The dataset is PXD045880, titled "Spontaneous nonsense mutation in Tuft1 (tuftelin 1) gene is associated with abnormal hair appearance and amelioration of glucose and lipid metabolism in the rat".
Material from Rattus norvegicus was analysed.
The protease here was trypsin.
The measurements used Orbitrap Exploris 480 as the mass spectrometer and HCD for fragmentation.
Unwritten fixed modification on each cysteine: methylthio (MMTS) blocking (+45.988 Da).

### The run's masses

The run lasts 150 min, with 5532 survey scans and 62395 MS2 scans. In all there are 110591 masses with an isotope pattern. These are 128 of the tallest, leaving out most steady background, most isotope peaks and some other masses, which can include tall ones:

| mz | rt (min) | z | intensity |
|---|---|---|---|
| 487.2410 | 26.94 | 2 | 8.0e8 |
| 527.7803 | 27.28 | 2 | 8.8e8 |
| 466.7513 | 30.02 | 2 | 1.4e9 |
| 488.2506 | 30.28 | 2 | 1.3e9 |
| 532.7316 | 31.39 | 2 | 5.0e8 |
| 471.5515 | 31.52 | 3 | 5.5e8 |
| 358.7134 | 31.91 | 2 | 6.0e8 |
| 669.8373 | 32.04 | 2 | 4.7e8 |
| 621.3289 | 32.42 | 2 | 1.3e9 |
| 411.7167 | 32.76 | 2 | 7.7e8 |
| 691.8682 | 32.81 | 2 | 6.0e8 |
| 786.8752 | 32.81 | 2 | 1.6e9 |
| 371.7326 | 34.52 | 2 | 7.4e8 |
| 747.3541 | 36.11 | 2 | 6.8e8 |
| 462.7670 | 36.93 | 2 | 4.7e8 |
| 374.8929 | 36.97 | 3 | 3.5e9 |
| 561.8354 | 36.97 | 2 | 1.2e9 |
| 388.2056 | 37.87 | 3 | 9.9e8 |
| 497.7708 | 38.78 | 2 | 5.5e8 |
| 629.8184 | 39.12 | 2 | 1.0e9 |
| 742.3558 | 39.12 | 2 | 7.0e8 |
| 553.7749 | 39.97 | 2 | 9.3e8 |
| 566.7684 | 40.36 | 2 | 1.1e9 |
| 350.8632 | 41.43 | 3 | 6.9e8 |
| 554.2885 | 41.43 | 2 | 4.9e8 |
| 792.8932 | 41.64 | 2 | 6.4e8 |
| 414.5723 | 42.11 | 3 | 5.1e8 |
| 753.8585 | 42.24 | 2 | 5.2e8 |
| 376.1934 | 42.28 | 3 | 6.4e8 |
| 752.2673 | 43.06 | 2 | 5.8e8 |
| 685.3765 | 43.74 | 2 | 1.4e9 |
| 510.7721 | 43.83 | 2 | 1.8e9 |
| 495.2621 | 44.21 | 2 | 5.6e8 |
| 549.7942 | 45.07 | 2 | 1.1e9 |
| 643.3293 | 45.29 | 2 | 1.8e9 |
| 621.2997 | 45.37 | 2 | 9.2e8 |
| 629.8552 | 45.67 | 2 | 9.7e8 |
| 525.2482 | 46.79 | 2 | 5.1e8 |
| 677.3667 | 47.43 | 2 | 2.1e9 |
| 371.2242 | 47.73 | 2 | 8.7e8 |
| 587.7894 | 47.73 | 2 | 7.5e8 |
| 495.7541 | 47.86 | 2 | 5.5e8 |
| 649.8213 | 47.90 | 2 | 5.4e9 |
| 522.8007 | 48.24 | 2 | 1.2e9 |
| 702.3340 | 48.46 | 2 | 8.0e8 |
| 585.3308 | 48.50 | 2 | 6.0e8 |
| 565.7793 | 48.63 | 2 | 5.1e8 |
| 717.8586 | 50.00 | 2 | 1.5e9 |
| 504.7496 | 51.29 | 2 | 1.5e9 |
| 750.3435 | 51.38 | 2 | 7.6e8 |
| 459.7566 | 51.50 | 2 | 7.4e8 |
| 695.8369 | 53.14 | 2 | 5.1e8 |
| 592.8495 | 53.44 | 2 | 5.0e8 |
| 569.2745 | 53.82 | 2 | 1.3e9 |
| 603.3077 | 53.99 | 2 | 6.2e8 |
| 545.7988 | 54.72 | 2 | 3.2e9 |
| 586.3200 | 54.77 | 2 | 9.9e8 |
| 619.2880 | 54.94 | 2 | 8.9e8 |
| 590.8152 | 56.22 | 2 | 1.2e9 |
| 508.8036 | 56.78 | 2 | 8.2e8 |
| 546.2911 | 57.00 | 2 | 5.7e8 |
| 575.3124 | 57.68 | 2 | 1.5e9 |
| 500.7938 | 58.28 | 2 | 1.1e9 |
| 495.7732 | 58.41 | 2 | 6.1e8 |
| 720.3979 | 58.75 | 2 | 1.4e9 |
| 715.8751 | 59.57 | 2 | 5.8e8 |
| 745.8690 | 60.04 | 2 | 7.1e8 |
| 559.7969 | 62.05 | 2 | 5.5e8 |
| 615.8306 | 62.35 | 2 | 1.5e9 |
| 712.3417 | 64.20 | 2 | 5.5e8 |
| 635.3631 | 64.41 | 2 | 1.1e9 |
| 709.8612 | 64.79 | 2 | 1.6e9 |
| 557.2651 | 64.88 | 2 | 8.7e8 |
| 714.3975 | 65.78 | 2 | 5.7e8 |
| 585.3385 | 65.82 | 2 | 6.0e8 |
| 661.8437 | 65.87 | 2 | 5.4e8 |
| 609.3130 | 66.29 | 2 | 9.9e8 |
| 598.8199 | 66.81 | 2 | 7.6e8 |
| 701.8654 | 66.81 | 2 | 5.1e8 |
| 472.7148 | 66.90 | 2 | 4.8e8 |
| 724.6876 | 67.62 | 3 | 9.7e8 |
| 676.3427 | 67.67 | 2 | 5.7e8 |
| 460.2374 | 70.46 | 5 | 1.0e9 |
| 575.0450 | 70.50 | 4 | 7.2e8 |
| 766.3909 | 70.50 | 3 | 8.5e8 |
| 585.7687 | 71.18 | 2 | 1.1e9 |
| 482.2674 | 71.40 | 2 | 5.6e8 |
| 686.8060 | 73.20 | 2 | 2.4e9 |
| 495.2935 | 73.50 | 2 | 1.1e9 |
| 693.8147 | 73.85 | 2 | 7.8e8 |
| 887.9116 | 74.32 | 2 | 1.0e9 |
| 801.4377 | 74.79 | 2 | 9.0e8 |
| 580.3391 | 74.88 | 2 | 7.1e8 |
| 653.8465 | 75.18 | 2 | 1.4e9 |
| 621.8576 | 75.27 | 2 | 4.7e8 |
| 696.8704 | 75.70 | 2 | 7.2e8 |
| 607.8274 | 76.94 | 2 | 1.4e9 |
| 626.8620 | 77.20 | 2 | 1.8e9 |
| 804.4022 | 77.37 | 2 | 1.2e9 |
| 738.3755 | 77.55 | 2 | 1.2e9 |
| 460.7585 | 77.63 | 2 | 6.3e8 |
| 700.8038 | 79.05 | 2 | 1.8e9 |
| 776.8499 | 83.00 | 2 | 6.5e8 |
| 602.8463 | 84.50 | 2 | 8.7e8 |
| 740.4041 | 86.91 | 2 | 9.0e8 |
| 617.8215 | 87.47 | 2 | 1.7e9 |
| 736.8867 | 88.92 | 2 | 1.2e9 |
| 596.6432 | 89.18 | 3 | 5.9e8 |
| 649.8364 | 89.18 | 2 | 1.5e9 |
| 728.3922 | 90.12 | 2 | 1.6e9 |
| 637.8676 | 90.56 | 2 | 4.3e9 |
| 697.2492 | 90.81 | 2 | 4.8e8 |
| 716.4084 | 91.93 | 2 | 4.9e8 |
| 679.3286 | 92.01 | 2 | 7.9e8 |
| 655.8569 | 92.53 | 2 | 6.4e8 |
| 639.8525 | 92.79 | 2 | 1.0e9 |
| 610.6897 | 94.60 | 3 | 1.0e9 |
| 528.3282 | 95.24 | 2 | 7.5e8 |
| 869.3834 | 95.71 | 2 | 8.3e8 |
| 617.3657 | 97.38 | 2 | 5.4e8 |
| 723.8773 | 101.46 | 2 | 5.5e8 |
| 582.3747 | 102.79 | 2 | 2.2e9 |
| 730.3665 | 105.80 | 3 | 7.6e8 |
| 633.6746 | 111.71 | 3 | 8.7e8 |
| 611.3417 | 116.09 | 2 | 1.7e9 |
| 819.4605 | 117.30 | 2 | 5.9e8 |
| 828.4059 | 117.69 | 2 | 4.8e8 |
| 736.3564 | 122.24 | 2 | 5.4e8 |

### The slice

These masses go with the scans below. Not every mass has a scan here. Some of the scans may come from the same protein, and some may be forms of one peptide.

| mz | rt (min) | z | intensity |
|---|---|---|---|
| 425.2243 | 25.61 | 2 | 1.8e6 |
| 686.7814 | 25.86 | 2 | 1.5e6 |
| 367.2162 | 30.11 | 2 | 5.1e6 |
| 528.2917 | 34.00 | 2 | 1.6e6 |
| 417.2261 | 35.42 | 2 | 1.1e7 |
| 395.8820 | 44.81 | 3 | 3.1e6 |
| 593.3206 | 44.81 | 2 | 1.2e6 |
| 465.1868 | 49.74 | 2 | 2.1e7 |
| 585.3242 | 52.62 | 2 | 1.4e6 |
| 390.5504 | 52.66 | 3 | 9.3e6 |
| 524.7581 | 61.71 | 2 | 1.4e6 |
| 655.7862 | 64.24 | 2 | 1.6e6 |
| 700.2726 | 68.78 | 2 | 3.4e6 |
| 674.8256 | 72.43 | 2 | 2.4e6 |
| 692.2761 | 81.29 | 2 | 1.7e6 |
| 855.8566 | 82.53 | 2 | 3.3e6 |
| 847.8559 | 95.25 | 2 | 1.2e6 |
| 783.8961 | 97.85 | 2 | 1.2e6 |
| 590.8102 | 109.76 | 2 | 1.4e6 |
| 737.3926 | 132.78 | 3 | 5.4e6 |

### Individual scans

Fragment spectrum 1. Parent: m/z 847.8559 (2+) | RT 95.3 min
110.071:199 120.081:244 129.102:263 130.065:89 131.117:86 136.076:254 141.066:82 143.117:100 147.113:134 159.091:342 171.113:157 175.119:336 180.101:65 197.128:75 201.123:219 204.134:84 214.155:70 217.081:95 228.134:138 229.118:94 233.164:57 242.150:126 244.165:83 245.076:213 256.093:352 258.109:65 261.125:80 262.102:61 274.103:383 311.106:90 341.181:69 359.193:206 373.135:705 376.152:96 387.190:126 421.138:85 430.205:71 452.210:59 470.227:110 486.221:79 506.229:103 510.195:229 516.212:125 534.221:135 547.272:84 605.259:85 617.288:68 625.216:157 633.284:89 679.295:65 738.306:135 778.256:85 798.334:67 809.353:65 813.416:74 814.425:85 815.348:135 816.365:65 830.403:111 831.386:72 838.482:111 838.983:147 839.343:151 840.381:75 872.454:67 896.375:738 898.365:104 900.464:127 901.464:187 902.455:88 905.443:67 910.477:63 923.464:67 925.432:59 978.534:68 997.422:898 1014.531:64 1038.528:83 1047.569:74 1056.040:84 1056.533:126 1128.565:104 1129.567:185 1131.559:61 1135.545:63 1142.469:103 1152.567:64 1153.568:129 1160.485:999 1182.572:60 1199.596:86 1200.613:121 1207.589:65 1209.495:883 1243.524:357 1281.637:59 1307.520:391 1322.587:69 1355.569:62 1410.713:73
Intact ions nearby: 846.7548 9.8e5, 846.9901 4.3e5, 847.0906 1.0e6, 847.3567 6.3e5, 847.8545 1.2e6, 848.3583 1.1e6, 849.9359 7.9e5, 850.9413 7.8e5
Ions assigned:
m/z 147.113: y1 +K
m/z 204.134: y2 +G
m/z 547.272: y5 +DVE
m/z 809.353: y7 +CI
m/z 997.422: y9 +GM
m/z 1209.495: y11 +PD
m/z 605.259: y11++
m/z 1322.587: y12 +I
m/z 245.076: b2 +DE
m/z 373.135: b3 +Q
m/z 486.221: b4 +I
m/z 129.102: y1-H2O
m/z 738.306: b7-NH3
m/z 217.081: a2
m/z 839.343: precursor-NH3++
Likeliest peptide: DEQIPDGMCIDVEGK
Match confidence: good
Probable co-eluting peptide: GTDIM(ox)YTGTLDCWR, 2+, precursor 847.35. Ions: y1 175.119, b3 274.103, b4 387.190, y3 510.195, b5 534.221, b7 798.334, y7 896.375, y9 1160.485, y10 1307.520

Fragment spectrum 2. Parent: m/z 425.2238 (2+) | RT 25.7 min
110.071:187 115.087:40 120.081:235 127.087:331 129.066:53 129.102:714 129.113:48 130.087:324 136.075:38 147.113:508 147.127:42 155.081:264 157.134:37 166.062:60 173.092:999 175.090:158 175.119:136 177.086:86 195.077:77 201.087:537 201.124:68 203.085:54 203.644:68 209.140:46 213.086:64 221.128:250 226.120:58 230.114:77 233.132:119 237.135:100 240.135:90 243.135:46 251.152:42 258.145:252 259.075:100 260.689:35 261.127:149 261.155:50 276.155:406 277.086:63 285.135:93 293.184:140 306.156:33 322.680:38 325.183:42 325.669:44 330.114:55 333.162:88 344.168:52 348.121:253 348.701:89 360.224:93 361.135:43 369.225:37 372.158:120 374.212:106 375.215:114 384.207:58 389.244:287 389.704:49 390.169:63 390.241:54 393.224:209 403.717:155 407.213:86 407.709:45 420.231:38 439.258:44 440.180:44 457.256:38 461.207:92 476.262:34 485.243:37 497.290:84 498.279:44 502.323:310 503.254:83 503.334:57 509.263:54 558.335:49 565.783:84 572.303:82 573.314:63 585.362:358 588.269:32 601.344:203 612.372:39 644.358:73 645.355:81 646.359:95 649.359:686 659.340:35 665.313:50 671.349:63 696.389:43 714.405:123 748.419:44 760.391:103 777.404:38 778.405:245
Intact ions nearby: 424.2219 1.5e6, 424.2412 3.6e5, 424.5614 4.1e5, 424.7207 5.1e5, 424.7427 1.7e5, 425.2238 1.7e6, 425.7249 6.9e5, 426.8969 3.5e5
Ions assigned:
m/z 147.113: y1 +K
m/z 276.155: y2 +E
m/z 389.244: y3 +I
m/z 502.323: y4 +I
m/z 649.359: y5 +M(ox)
m/z 325.183: y5++
m/z 778.405: y6 +E
m/z 389.704: y6++
m/z 201.087: b2 +AE
m/z 348.121: b3 +M(ox)
m/z 461.207: b4 +I
m/z 129.102: y1-H2O
m/z 130.087: y1-NH3
m/z 258.145: y2-H2O
m/z 585.362: y5-CH4SO
m/z 293.184: y5-CH4SO++
m/z 714.405: y6-CH4SO
m/z 760.391: y6-H2O
m/z 330.114: b3-H2O
m/z 173.092: a2
m/z 393.224: precursor-CH4SO++
m/z 372.158: int(EM(ox)I-H2O)
m/z 374.212: int(M(ox)II)
m/z 390.169: int(EM(ox)I)
m/z 503.254: int(EM(ox)II)
Likeliest peptide: AEM(ox)IIEK
Match confidence: firm

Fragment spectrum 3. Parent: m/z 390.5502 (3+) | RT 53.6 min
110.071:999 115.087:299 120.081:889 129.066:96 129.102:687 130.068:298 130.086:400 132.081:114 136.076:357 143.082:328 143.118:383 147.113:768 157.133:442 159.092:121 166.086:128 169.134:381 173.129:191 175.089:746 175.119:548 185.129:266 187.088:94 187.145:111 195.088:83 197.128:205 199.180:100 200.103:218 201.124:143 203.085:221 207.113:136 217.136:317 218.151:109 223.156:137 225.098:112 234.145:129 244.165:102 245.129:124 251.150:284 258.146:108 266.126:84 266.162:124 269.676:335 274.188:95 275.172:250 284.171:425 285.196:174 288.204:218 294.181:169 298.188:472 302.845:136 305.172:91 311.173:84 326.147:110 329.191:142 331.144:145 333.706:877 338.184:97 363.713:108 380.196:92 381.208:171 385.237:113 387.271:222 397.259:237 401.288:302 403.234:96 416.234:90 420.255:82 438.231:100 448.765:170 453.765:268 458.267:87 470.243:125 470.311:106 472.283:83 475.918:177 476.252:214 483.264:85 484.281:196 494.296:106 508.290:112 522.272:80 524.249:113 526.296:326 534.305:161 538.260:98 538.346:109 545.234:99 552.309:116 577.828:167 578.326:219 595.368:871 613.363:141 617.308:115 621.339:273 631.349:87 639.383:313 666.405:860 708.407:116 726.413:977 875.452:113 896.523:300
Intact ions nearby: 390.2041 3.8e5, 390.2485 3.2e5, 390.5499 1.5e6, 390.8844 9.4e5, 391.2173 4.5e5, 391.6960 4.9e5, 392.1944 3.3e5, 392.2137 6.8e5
Ions assigned:
m/z 147.113: y1 +K
m/z 284.171: y2 +H
m/z 397.259: y3 +L
m/z 526.296: y4 +E
m/z 639.383: y5 +L
m/z 726.413: y6 +S
m/z 363.713: y6++
m/z 420.255: y7++ +I
m/z 896.523: y8 +G
m/z 448.765: y8++
m/z 484.281: y9++ +A
m/z 203.085: b2 +MA
m/z 331.144: b4 +AG
m/z 129.102: y1-H2O
m/z 130.086: y1-NH3
m/z 266.162: y2-H2O
m/z 508.290: y4-H2O
m/z 708.407: y6-H2O
m/z 175.089: a2
m/z 200.103: int(AAG)
m/z 258.146: int(GIS)
m/z 380.196: int(ELH)
m/z 110.071: imm. H
Likeliest peptide: MAAGISLELHK
Match confidence: firm

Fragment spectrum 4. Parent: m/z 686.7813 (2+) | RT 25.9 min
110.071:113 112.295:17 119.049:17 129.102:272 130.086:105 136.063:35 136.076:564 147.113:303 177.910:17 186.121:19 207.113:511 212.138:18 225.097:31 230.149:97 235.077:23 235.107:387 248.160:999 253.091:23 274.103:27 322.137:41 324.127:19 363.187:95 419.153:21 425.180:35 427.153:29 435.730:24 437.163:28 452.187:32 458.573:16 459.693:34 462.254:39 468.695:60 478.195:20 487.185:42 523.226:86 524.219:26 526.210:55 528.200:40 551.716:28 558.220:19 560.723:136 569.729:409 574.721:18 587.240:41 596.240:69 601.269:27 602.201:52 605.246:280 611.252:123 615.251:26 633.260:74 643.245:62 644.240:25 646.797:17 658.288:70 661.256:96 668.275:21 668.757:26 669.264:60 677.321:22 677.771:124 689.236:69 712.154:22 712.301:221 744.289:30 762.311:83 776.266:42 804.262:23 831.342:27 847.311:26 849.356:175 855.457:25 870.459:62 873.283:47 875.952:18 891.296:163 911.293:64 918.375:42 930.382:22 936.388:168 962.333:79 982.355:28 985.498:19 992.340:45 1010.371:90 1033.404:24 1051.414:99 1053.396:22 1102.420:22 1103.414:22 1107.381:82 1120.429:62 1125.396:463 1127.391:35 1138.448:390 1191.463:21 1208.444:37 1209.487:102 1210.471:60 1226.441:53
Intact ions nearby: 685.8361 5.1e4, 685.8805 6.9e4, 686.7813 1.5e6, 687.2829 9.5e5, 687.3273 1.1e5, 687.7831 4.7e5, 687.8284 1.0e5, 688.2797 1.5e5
Ions assigned:
m/z 147.113: y1 +K
m/z 248.160: y2 +T
m/z 363.187: y3 +D
m/z 462.254: y4 +V
m/z 611.252: y5 +C
m/z 712.301: y6 +T
m/z 849.356: y7 +H
m/z 425.180: y7++
m/z 936.388: y8 +S
m/z 468.695: y8++
m/z 1051.414: y9 +D
m/z 526.210: y9++
m/z 1138.448: y10 +S
m/z 569.729: y10++
m/z 1209.487: y11 +A
m/z 605.246: y11++
m/z 235.107: b2 +YA
m/z 322.137: b3 +S
m/z 437.163: b4 +D
m/z 661.256: b6 +SH
m/z 762.311: b7 +T
m/z 911.293: b8 +C
m/z 1010.371: b9 +V
m/z 1125.396: b10 +D
m/z 1226.441: b11 +T
m/z 129.102: y1-H2O
m/z 130.086: y1-NH3
m/z 230.149: y2-H2O
m/z 831.342: y7-H2O
m/z 918.375: y8-H2O
m/z 459.693: y8-H2O++
m/z 1033.404: y9-H2O
m/z 1120.429: y10-H2O
m/z 560.723: y10-H2O++
m/z 1191.463: y11-H2O
m/z 596.240: y11-H2O++
m/z 419.153: b4-H2O
m/z 643.245: b6-H2O
m/z 744.289: b7-H2O
m/z 1107.381: b10-H2O
m/z 1208.444: b11-H2O
m/z 207.113: a2
m/z 633.260: a6
m/z 677.771: precursor-H2O++
m/z 225.097: int(SH)
m/z 274.103: int(ASD)
m/z 427.153: int(SDSH)
m/z 110.071: imm. H
m/z 136.076: imm. Y
Likeliest peptide: YASDSHTCVDTK
Match confidence: firm

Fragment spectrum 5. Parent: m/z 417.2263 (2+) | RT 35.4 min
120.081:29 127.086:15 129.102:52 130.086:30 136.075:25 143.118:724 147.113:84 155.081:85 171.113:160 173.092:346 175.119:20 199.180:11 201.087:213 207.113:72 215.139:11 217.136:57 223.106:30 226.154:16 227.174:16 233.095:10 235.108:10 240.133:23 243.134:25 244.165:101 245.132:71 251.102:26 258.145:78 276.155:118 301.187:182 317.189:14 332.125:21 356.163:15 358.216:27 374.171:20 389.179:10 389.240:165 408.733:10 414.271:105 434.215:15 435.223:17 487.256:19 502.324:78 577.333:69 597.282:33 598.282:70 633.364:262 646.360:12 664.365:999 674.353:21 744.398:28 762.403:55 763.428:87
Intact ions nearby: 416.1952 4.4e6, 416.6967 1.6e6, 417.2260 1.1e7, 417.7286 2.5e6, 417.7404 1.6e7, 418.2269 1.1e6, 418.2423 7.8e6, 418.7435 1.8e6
Compared with scan 2, this peptide measures about 16.00 Da lighter. Shared peaks include that scan's b2, y1, y2, y3 and y4. Shifted by that mass, divided by the ion's charge: scan 2's b3 to 332.125, y5 to 633.364, y5++ to 317.189, y6 to 762.403.
Ions assigned:
m/z 147.113: y1 +K
m/z 276.155: y2 +E
m/z 389.240: y3 +I
m/z 502.324: y4 +I
m/z 633.364: y5 +M
m/z 317.189: y5++
m/z 762.403: y6 +E
m/z 201.087: b2 +AE
m/z 332.125: b3 +M
m/z 129.102: y1-H2O
m/z 130.086: y1-NH3
m/z 258.145: y2-H2O
m/z 744.398: y6-H2O
m/z 173.092: a2
m/z 358.216: int(MII)
m/z 487.256: int(EMII)
Likeliest peptide: AEMIIEK
Match confidence: firm

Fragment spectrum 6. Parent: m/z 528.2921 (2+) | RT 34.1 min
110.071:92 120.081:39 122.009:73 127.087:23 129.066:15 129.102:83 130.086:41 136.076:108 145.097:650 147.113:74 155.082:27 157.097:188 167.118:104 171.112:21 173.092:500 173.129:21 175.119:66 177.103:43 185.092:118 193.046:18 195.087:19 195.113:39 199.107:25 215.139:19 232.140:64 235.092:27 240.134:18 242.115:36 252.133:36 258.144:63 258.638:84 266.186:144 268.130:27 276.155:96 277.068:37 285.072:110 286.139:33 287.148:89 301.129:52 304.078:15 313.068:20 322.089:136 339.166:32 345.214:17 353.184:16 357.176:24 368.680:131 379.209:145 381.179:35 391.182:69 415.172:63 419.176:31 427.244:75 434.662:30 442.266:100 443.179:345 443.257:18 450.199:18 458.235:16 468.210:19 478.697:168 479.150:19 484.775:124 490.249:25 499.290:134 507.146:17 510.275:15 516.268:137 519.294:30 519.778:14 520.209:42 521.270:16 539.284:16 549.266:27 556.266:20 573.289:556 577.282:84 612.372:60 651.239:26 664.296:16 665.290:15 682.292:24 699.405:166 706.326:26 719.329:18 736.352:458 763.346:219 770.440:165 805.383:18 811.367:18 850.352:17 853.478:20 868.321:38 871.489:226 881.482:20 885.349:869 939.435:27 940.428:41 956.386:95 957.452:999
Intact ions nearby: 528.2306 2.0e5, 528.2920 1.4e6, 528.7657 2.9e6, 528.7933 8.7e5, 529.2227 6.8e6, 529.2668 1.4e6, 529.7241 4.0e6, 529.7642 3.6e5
Ions assigned:
m/z 147.113: y1 +K
m/z 345.214: y3 +PT
m/z 442.266: y4 +P
m/z 499.290: y5 +G
m/z 612.372: y6 +L
m/z 699.405: y7 +S
m/z 770.440: y8 +A
m/z 871.489: y9 +T
m/z 484.775: y10++ +P
m/z 185.092: b2 +SP
m/z 286.139: b3 +T
m/z 357.176: b4 +A
m/z 129.102: y1-H2O
m/z 130.086: y1-NH3
m/z 853.478: y9-H2O
m/z 427.244: y9-H2O++
m/z 268.130: b3-H2O
m/z 339.166: b4-H2O
m/z 539.284: b6-H2O
m/z 157.097: a2
m/z 258.144: a3
m/z 519.778: precursor-NH3++
Likeliest peptide: SPTASLGPPTK
Match confidence: firm
Probable co-eluting peptide: TACYGHFGR, 2+, precursor 529.22. Ions: b2 173.092, y1 175.119, y2 232.140, b3 322.089, y3 379.209, y4 516.268, y5 573.289, y6 736.352, y7 885.349, y8 956.386

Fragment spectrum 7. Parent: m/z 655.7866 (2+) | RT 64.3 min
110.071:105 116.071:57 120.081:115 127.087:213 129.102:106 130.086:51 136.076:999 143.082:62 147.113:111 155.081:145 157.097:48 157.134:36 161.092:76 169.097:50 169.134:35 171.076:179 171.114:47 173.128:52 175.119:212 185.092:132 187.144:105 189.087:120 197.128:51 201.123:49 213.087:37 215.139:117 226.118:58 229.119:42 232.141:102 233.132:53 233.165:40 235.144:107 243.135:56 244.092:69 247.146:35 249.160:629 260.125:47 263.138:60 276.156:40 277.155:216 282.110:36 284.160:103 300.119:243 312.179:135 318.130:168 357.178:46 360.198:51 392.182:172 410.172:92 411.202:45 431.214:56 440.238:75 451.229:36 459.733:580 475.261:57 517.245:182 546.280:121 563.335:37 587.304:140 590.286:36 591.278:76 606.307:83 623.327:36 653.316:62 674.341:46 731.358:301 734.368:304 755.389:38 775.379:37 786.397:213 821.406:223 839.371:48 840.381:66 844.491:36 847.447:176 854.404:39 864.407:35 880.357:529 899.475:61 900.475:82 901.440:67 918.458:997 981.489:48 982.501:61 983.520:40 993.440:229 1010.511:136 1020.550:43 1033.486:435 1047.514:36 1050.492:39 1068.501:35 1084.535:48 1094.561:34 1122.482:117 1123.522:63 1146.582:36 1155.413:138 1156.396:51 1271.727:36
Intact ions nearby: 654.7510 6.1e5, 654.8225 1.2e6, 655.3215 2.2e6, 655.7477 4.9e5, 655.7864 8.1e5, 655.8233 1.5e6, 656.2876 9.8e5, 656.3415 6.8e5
Ions assigned:
m/z 175.119: y1 +R
m/z 232.141: y2 +G
m/z 360.198: y3 +Q
m/z 546.280: y4 +W
m/z 674.341: y5 +Q
m/z 731.358: y6 +G
m/z 880.357: y7 +C
m/z 993.440: y8 +L
m/z 1122.482: y9 +E
m/z 189.087: b2 +ST
m/z 318.130: b3 +E
m/z 431.214: b4 +L
m/z 171.076: b2-H2O
m/z 300.119: b3-H2O
m/z 161.092: a2
Likeliest peptide: STELCGQWQGR
Match confidence: firm

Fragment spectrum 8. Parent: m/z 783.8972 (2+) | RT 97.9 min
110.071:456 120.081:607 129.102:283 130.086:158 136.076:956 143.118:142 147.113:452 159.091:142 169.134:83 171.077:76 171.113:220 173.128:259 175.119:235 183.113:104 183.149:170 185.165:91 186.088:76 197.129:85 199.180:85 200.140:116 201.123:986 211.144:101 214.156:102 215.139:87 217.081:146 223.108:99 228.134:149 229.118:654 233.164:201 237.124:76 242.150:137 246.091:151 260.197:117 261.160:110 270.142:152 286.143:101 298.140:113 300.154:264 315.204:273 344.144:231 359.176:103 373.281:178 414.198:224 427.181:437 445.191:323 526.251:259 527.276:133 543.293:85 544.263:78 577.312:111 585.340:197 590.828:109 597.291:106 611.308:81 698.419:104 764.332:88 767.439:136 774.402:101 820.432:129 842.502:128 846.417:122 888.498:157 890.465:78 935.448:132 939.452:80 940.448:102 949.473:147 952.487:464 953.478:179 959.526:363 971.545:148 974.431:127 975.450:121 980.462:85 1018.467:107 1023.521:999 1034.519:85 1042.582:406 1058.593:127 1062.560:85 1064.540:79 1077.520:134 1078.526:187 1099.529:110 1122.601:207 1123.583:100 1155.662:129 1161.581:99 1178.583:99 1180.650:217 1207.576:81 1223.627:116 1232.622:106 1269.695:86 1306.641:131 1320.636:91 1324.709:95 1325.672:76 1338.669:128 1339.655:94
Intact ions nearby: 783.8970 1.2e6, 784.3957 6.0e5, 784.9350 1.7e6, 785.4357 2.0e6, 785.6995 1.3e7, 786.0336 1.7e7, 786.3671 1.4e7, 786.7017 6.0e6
Ions assigned:
m/z 147.113: y1 +K
m/z 260.197: y2 +L
m/z 373.281: y3 +L
m/z 952.487: y8
m/z 1023.521: y9 +A
m/z 1122.601: y10 +V
m/z 1223.627: y11 +T
m/z 1338.669: y12 +D
m/z 229.118: b2 +DL
m/z 344.144: b3 +D
m/z 445.191: b4 +T
m/z 544.263: b5 +V
m/z 129.102: y1-H2O
m/z 130.086: y1-NH3
m/z 935.448: y8-NH3
m/z 959.526: y9-CH4SO
m/z 1058.593: y10-CH4SO
m/z 1320.636: y12-H2O
m/z 427.181: b4-H2O
m/z 526.251: b5-H2O
m/z 597.291: b6-H2O
m/z 201.123: a2
Likeliest peptide: DLDTVASDM(ox)MVLLK
Match confidence: tentative
Alternatives: DLDTVASDMM(ox)VLLK (tentative)
The fragments leave the site open.

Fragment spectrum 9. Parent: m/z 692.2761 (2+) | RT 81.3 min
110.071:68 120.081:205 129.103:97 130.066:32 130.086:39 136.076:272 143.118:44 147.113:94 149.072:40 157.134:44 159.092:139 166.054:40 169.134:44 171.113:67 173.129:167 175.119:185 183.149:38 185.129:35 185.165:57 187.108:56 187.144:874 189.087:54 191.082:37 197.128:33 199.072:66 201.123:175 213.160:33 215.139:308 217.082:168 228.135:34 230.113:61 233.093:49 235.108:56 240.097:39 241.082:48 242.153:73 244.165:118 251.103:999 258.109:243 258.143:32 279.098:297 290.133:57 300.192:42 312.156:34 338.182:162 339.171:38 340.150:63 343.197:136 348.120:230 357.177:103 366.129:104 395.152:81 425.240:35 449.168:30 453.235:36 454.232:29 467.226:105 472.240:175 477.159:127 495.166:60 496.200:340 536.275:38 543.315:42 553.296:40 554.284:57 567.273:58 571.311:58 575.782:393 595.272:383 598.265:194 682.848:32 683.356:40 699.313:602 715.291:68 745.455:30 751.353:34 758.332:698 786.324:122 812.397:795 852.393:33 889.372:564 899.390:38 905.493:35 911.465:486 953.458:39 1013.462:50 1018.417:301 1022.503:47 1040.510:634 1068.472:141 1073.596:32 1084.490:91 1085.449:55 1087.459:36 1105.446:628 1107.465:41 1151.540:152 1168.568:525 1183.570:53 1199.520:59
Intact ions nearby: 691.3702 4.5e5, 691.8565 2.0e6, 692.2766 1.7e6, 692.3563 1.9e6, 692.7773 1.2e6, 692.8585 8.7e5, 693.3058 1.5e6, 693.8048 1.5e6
Ions assigned:
m/z 175.119: y1 +R
m/z 395.152: y3 +CA
m/z 496.200: y4 +T
m/z 595.272: y5 +V
m/z 758.332: y6 +Y
m/z 889.372: y7 +M
m/z 1018.417: y8 +E
m/z 1105.446: y9 +S
m/z 279.098: b2 +DY
m/z 366.129: b3 +S
m/z 348.120: b3-H2O
m/z 477.159: b4-H2O
m/z 251.103: a2
m/z 136.076: imm. Y
Likeliest peptide: DYSEMYVTCAR
Match confidence: firm

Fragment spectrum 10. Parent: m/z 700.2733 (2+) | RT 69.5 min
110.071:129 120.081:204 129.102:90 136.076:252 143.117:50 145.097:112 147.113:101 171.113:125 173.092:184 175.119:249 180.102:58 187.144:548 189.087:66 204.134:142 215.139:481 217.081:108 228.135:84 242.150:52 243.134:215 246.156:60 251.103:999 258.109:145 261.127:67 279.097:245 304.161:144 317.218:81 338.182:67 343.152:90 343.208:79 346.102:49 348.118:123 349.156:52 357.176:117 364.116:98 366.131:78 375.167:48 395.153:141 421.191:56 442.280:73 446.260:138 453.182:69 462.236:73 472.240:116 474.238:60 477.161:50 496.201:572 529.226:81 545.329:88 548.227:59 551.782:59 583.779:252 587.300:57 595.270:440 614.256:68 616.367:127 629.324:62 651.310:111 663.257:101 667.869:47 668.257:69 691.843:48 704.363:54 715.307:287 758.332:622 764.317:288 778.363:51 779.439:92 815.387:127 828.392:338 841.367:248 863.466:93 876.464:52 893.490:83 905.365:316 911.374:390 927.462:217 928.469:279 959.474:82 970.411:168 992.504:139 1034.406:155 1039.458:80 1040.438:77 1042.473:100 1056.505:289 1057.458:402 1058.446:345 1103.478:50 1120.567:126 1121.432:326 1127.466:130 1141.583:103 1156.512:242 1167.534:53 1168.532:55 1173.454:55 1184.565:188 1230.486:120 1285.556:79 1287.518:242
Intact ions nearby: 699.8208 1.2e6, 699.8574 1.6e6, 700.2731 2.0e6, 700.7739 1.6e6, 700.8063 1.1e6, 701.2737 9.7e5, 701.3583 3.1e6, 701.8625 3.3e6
Against scan 9, the neutral mass is about 15.99 Da heavier. Recurring here: scan 9's b2, b3, y1, y3, y4, y5 and y6. Shifted by that mass: scan 9's y7 to 905.365, y8 to 1034.406, y9 to 1121.432.
Ions assigned:
m/z 175.119: y1 +R
m/z 246.156: y2 +A
m/z 395.153: y3 +C
m/z 496.201: y4 +T
m/z 595.270: y5 +V
m/z 758.332: y6 +Y
m/z 905.365: y7 +M(ox)
m/z 453.182: y7++
m/z 1034.406: y8 +E
m/z 1121.432: y9 +S
m/z 279.097: b2 +DY
m/z 366.131: b3 +S
m/z 841.367: y7-CH4SO
m/z 421.191: y7-CH4SO++
m/z 970.411: y8-CH4SO
m/z 348.118: b3-H2O
m/z 477.161: b4-H2O
m/z 251.103: a2
m/z 364.116: int(SEM(ox))
m/z 136.076: imm. Y
Likeliest peptide: DYSEM(ox)YVTCAR
Match confidence: firm
Probable co-eluting peptide: LGGDFFTDEDER, 2+, precursor 700.80. Ions: b2 171.113, b3 228.135, y2 304.161, y4 548.227, y5 663.257, y7 911.374, y8 1058.446, y10 1230.486, y11 1287.518

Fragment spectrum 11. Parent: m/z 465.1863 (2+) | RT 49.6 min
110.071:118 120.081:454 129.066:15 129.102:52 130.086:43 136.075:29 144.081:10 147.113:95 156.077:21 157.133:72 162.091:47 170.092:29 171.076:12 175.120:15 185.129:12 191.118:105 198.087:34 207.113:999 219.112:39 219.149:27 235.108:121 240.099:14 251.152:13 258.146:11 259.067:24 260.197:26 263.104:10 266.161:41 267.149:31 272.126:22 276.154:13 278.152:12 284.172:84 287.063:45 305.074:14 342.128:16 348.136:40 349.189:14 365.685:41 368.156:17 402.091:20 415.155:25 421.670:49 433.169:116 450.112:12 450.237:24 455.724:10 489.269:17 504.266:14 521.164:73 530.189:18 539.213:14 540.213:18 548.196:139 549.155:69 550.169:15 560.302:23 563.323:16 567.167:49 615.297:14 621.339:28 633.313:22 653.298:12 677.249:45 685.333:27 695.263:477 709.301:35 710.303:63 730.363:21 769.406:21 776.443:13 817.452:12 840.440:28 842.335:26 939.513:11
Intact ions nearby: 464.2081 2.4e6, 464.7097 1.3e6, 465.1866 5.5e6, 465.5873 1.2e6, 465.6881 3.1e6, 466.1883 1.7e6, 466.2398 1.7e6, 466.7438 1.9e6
Ions assigned:
m/z 147.113: y1 +K
m/z 284.172: y2 +H
m/z 433.169: y3 +C
m/z 548.196: y4 +D
m/z 695.263: y5 +F
m/z 348.136: y5++
m/z 842.335: y6 +F
m/z 421.670: y6++
m/z 235.108: b2 +SF
m/z 129.102: y1-H2O
m/z 130.086: y1-NH3
m/z 266.161: y2-H2O
m/z 415.155: y3-H2O
m/z 530.189: y4-H2O
m/z 677.249: y5-H2O
m/z 207.113: a2
m/z 259.067: int(CH-CO)
m/z 263.104: int(FD)
m/z 287.063: int(CH)
m/z 402.091: int(DCH)
m/z 549.155: int(FDCH)
m/z 110.071: imm. H
m/z 120.081: imm. F
Likeliest peptide: SFFDCHK
Match confidence: firm

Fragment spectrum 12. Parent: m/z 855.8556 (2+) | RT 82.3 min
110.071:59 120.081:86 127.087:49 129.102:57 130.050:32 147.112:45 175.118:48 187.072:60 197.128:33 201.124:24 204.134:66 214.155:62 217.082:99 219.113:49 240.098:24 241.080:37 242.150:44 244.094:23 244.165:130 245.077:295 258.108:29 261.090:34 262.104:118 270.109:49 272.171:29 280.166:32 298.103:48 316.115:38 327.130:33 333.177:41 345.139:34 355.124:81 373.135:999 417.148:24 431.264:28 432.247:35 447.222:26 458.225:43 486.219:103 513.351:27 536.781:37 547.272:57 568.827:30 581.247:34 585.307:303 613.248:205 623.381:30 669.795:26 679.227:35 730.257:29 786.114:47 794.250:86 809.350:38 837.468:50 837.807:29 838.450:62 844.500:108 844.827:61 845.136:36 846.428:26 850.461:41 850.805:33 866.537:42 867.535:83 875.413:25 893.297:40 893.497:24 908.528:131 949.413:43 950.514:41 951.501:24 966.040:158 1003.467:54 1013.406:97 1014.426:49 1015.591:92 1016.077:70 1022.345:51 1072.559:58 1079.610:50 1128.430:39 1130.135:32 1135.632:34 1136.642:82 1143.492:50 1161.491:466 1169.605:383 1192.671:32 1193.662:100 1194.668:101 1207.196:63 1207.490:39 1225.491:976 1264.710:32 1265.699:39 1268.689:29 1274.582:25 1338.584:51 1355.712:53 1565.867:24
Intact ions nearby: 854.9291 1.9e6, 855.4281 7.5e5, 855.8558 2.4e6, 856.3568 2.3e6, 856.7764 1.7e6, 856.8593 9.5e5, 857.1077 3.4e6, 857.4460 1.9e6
Against scan 1, this peptide measures about 16.00 Da heavier. Recurring here: that scan's b2, b3, b4, y1, y2, y5 and y7. Moved by the same mass, divided by the ion's charge: scan 1's y9 to 1013.406, y11 to 1225.491, y11++ to 613.248, y12 to 1338.584.
Ions assigned:
m/z 147.112: y1 +K
m/z 204.134: y2 +G
m/z 333.177: y3 +E
m/z 432.247: y4 +V
m/z 547.272: y5 +D
m/z 809.350: y7 +CI
m/z 1013.406: y9 +GM(ox)
m/z 1128.430: y10 +D
m/z 1225.491: y11 +P
m/z 613.248: y11++
m/z 1338.584: y12 +I
m/z 669.795: y12++
m/z 245.077: b2 +DE
m/z 373.135: b3 +Q
m/z 486.219: b4 +I
m/z 129.102: y1-H2O
m/z 949.413: y9-CH4SO
m/z 1161.491: y11-CH4SO
m/z 1207.490: y11-H2O
m/z 581.247: y11-CH4SO++
m/z 1274.582: y12-CH4SO
m/z 355.124: b3-H2O
m/z 217.082: a2
m/z 345.139: a3
m/z 458.225: a4
m/z 270.109: int(PDG)
m/z 679.227: int(PDGM(ox)CI)
Likeliest peptide: DEQIPDGM(ox)CIDVEGK
Match confidence: firm
Probable co-eluting peptide: FAVELEGEQPISVPPSTNHVVYR, 3+, precursor 856.78. Ions: y1 175.118, b2 219.113, b4 447.222, b8 875.413, b9 1003.467, y9 1072.559, y10 1169.605, y12 1355.712

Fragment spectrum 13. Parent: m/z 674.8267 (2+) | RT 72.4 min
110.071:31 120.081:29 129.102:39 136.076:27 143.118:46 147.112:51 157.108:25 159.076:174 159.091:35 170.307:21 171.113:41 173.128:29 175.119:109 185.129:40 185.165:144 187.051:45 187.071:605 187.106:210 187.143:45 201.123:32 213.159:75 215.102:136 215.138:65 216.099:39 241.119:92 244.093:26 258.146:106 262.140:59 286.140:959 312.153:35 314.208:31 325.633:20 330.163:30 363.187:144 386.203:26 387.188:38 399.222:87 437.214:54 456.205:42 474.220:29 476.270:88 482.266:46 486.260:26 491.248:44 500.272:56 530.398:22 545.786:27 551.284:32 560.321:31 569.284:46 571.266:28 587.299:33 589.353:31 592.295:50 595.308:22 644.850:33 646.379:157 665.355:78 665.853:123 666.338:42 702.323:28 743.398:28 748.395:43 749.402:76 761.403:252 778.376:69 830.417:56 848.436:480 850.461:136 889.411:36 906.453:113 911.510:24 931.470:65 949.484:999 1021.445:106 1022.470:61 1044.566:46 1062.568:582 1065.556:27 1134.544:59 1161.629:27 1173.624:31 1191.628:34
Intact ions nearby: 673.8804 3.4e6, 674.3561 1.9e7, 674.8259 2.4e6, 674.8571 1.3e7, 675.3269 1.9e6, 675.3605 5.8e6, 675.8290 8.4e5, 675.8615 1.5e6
Ions assigned:
m/z 147.112: y1 +K
m/z 491.248: y4 +NTE
m/z 592.295: y5 +T
m/z 778.376: y6 +W
m/z 1021.445: y8 +DQ
m/z 1134.544: y9 +L
m/z 215.102: b2 +DV
m/z 571.266: b5 +LDQ
m/z 129.102: y1-H2O
m/z 258.146: y2-H2O
m/z 474.220: y4-NH3
m/z 889.411: y7-NH3
m/z 187.106: a2
m/z 159.091: imm. W
Likeliest peptide: DVLDQWTNTEK
Match confidence: good

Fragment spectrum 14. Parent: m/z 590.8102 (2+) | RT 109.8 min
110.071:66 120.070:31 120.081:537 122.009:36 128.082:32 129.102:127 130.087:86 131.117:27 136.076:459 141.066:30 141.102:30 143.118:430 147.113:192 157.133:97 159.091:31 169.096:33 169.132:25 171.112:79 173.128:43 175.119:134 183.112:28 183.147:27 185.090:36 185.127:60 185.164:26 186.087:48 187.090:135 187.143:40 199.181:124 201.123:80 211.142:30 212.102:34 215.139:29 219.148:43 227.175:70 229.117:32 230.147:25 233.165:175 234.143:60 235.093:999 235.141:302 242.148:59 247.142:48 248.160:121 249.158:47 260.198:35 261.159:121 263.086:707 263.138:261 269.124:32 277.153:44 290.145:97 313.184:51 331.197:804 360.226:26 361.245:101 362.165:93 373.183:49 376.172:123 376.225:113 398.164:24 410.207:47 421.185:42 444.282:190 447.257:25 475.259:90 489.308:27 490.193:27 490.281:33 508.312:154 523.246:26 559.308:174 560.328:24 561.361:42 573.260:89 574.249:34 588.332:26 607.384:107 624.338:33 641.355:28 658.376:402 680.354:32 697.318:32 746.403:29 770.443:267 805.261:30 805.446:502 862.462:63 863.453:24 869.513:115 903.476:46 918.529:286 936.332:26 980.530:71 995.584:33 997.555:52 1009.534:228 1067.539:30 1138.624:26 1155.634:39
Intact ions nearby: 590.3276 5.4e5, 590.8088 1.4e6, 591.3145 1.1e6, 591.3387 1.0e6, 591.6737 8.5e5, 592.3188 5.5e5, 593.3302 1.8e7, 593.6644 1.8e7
Ions assigned:
m/z 147.113: y1 +K
m/z 234.143: y2 +S
m/z 331.197: y3 +P
m/z 444.282: y4 +I
m/z 559.308: y5 +D
m/z 658.376: y6 +V
m/z 805.446: y7 +F
m/z 918.529: y8 +L
m/z 263.086: b2 +CL
m/z 376.172: b3 +L
m/z 129.102: y1-H2O
m/z 130.087: y1-NH3
m/z 313.184: y3-H2O
m/z 641.355: y6-NH3
m/z 122.009: a1
m/z 235.093: a2
m/z 183.147: int(IP-CO)
m/z 185.090: int(PS)
m/z 199.181: int(LL-CO)
m/z 201.123: int(DI-CO)
m/z 211.142: int(IP)
m/z 219.148: int(FV-CO)
m/z 227.175: int(LL)
m/z 229.117: int(DI)
m/z 233.165: int(LF-CO)
m/z 247.142: int(FV)
m/z 261.159: int(LF)
m/z 360.226: int(LFV)
m/z 120.081: imm. F
Likeliest peptide: CLLFVDIPSK
Match confidence: firm
Probable co-eluting peptide: VYLIQGTQVYVFLTK, 3+, precursor 591.34. Ions: y2 248.160, b2 263.138, y3 361.245, b3 376.225, b4 489.308, y4 508.312, y5 607.384, y6 770.443, y7 869.513, y10 1155.634

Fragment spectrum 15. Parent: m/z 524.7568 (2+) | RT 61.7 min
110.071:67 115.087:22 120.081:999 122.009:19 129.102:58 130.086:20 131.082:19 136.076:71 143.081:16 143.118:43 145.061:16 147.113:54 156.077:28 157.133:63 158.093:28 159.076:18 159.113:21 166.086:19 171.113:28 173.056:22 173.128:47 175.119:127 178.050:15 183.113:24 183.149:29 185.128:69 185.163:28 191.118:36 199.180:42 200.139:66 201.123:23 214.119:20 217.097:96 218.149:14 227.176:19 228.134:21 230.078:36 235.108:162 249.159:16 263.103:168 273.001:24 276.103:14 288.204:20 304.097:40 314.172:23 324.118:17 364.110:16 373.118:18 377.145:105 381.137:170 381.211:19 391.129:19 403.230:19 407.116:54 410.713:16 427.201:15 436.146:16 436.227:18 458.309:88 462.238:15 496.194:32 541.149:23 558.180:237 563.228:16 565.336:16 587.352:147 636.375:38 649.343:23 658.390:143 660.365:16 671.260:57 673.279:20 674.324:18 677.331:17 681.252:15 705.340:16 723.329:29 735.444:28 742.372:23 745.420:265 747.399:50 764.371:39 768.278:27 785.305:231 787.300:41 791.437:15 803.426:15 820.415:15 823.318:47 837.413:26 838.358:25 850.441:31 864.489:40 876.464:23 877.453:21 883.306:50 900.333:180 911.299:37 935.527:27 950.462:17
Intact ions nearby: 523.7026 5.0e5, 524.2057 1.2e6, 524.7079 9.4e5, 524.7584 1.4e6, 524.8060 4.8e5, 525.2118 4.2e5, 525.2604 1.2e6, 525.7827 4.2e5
Ions assigned:
m/z 175.119: y1 +R
m/z 288.204: y2 +L
m/z 458.309: y4 +GL
m/z 587.352: y5 +E
m/z 658.390: y6 +A
m/z 745.420: y7 +S
m/z 876.464: y8 +M
m/z 173.056: b2 +DG
m/z 304.097: b3 +M
m/z 391.129: b4 +S
m/z 158.093: y1-NH3
m/z 373.118: b4-H2O
m/z 145.061: a2
m/z 276.103: a3
Likeliest peptide: DGMSAEGLLR
Match confidence: firm

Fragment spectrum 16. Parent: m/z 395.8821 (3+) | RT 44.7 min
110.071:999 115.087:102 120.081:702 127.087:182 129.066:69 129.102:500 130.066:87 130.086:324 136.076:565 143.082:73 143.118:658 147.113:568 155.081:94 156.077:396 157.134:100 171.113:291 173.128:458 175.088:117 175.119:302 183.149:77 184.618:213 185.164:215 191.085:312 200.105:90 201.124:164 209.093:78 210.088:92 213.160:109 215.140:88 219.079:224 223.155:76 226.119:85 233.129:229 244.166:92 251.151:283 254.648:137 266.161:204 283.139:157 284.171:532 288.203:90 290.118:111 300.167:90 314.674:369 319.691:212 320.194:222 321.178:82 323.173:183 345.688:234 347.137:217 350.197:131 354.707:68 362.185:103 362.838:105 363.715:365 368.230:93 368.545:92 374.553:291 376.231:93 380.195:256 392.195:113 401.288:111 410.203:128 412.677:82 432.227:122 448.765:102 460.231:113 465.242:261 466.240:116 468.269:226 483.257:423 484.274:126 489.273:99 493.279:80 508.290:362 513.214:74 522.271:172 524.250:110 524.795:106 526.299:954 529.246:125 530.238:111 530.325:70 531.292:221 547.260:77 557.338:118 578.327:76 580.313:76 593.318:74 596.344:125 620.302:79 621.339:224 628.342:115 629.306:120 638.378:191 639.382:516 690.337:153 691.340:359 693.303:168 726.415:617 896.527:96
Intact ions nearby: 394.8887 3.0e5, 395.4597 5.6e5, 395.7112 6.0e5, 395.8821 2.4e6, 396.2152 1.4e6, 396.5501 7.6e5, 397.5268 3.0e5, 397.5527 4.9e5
Compared with scan 3, this peptide measures about 16.00 Da heavier. Shared peaks include scan 3's y2, y4, y5, y6, y6++, y8, y8++ and y9++. Moved by the same mass: scan 3's b2 to 219.079, b4 to 347.137.
Ions assigned:
m/z 147.113: y1 +K
m/z 284.171: y2 +H
m/z 526.299: y4 +EL
m/z 639.382: y5 +L
m/z 320.194: y5++
m/z 726.415: y6 +S
m/z 363.715: y6++
m/z 896.527: y8 +GI
m/z 448.765: y8++
m/z 484.274: y9++ +A
m/z 219.079: b2 +M(ox)A
m/z 290.118: b3 +A
m/z 347.137: b4 +G
m/z 460.231: b5 +I
m/z 547.260: b6 +S
m/z 129.102: y1-H2O
m/z 130.086: y1-NH3
m/z 266.161: y2-H2O
m/z 508.290: y4-H2O
m/z 254.648: y4-H2O++
m/z 354.707: y6-H2O++
m/z 155.081: b2-CH4SO
m/z 226.119: b3-CH4SO
m/z 283.139: b4-CH4SO
m/z 483.257: b6-CH4SO
m/z 529.246: b6-H2O
m/z 596.344: b7-CH4SO
m/z 191.085: a2
m/z 432.227: a5
m/z 593.318: precursor++
m/z 200.105: int(AAG)
m/z 362.185: int(ELH-H2O)
m/z 380.195: int(ELH)
m/z 493.279: int(LELH)
m/z 110.071: imm. H
Likeliest peptide: M(ox)AAGISLELHK
Match confidence: firm

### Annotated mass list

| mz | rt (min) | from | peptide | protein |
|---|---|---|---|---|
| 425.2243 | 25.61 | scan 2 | AEM(ox)IIEK | Scpep1 |
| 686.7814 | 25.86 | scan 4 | YASDSHTCVDTK | Acsm3 |
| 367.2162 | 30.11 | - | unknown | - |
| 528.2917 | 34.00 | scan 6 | SPTASLGPPTK | Lcat |
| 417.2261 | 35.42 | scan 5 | AEMIIEK | Scpep1 |
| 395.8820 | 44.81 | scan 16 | M(ox)AAGISLELHK | Scpep1 |
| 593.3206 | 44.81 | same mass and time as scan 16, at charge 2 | M(ox)AAGISLELHK | Scpep1 |
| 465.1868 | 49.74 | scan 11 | SFFDCHK | Scpep1 |
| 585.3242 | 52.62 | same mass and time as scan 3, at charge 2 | MAAGISLELHK | Scpep1 |
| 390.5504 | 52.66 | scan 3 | MAAGISLELHK | Scpep1 |
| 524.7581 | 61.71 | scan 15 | DGMSAEGLLR | Rgn |
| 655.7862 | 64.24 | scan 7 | STELCGQWQGR | Lcat |
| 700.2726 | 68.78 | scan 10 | DYSEM(ox)YVTCAR | Rgn |
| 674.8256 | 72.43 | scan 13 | DVLDQWTNTEK | Acsm3 |
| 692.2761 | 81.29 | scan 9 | DYSEMYVTCAR | Rgn |
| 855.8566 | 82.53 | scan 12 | DEQIPDGM(ox)CIDVEGK | Rgn |
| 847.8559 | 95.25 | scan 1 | DEQIPDGMCIDVEGK | Rgn |
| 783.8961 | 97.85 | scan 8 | DLDTVASDM(ox)MVLLK (site uncertain) | Scpep1 |
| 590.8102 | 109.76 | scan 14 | CLLFVDIPSK | Rgn |
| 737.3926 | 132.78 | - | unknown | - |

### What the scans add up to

- Scans 1, 9, 10, 12, 14 and 15: 4 peptides of Regucalcin (Rgn, Q03336). These scans cover residues 28-37, 199-213 and 254-274 of its 299 residues.
- Scans 2, 3, 5, 8, 11 and 16: 4 peptides of Retinoid-inducible serine carboxypeptidase (Scpep1, Q920A6). These scans cover residues 134-154, 172-182 and 256-262 of its 452 residues.
- Scans 4 and 13: 2 peptides of Acyl-coenzyme A synthetase ACSM3, mitochondrial (Acsm3, Q6SKG1). These scans cover residues 57-67 and 208-219 of its 580 residues.
- Scans 6 and 7: 2 peptides of Phosphatidylcholine-sterol acyltransferase (Lcat, P18424). These scans cover residues 376-386 and 429-439 of its 440 residues.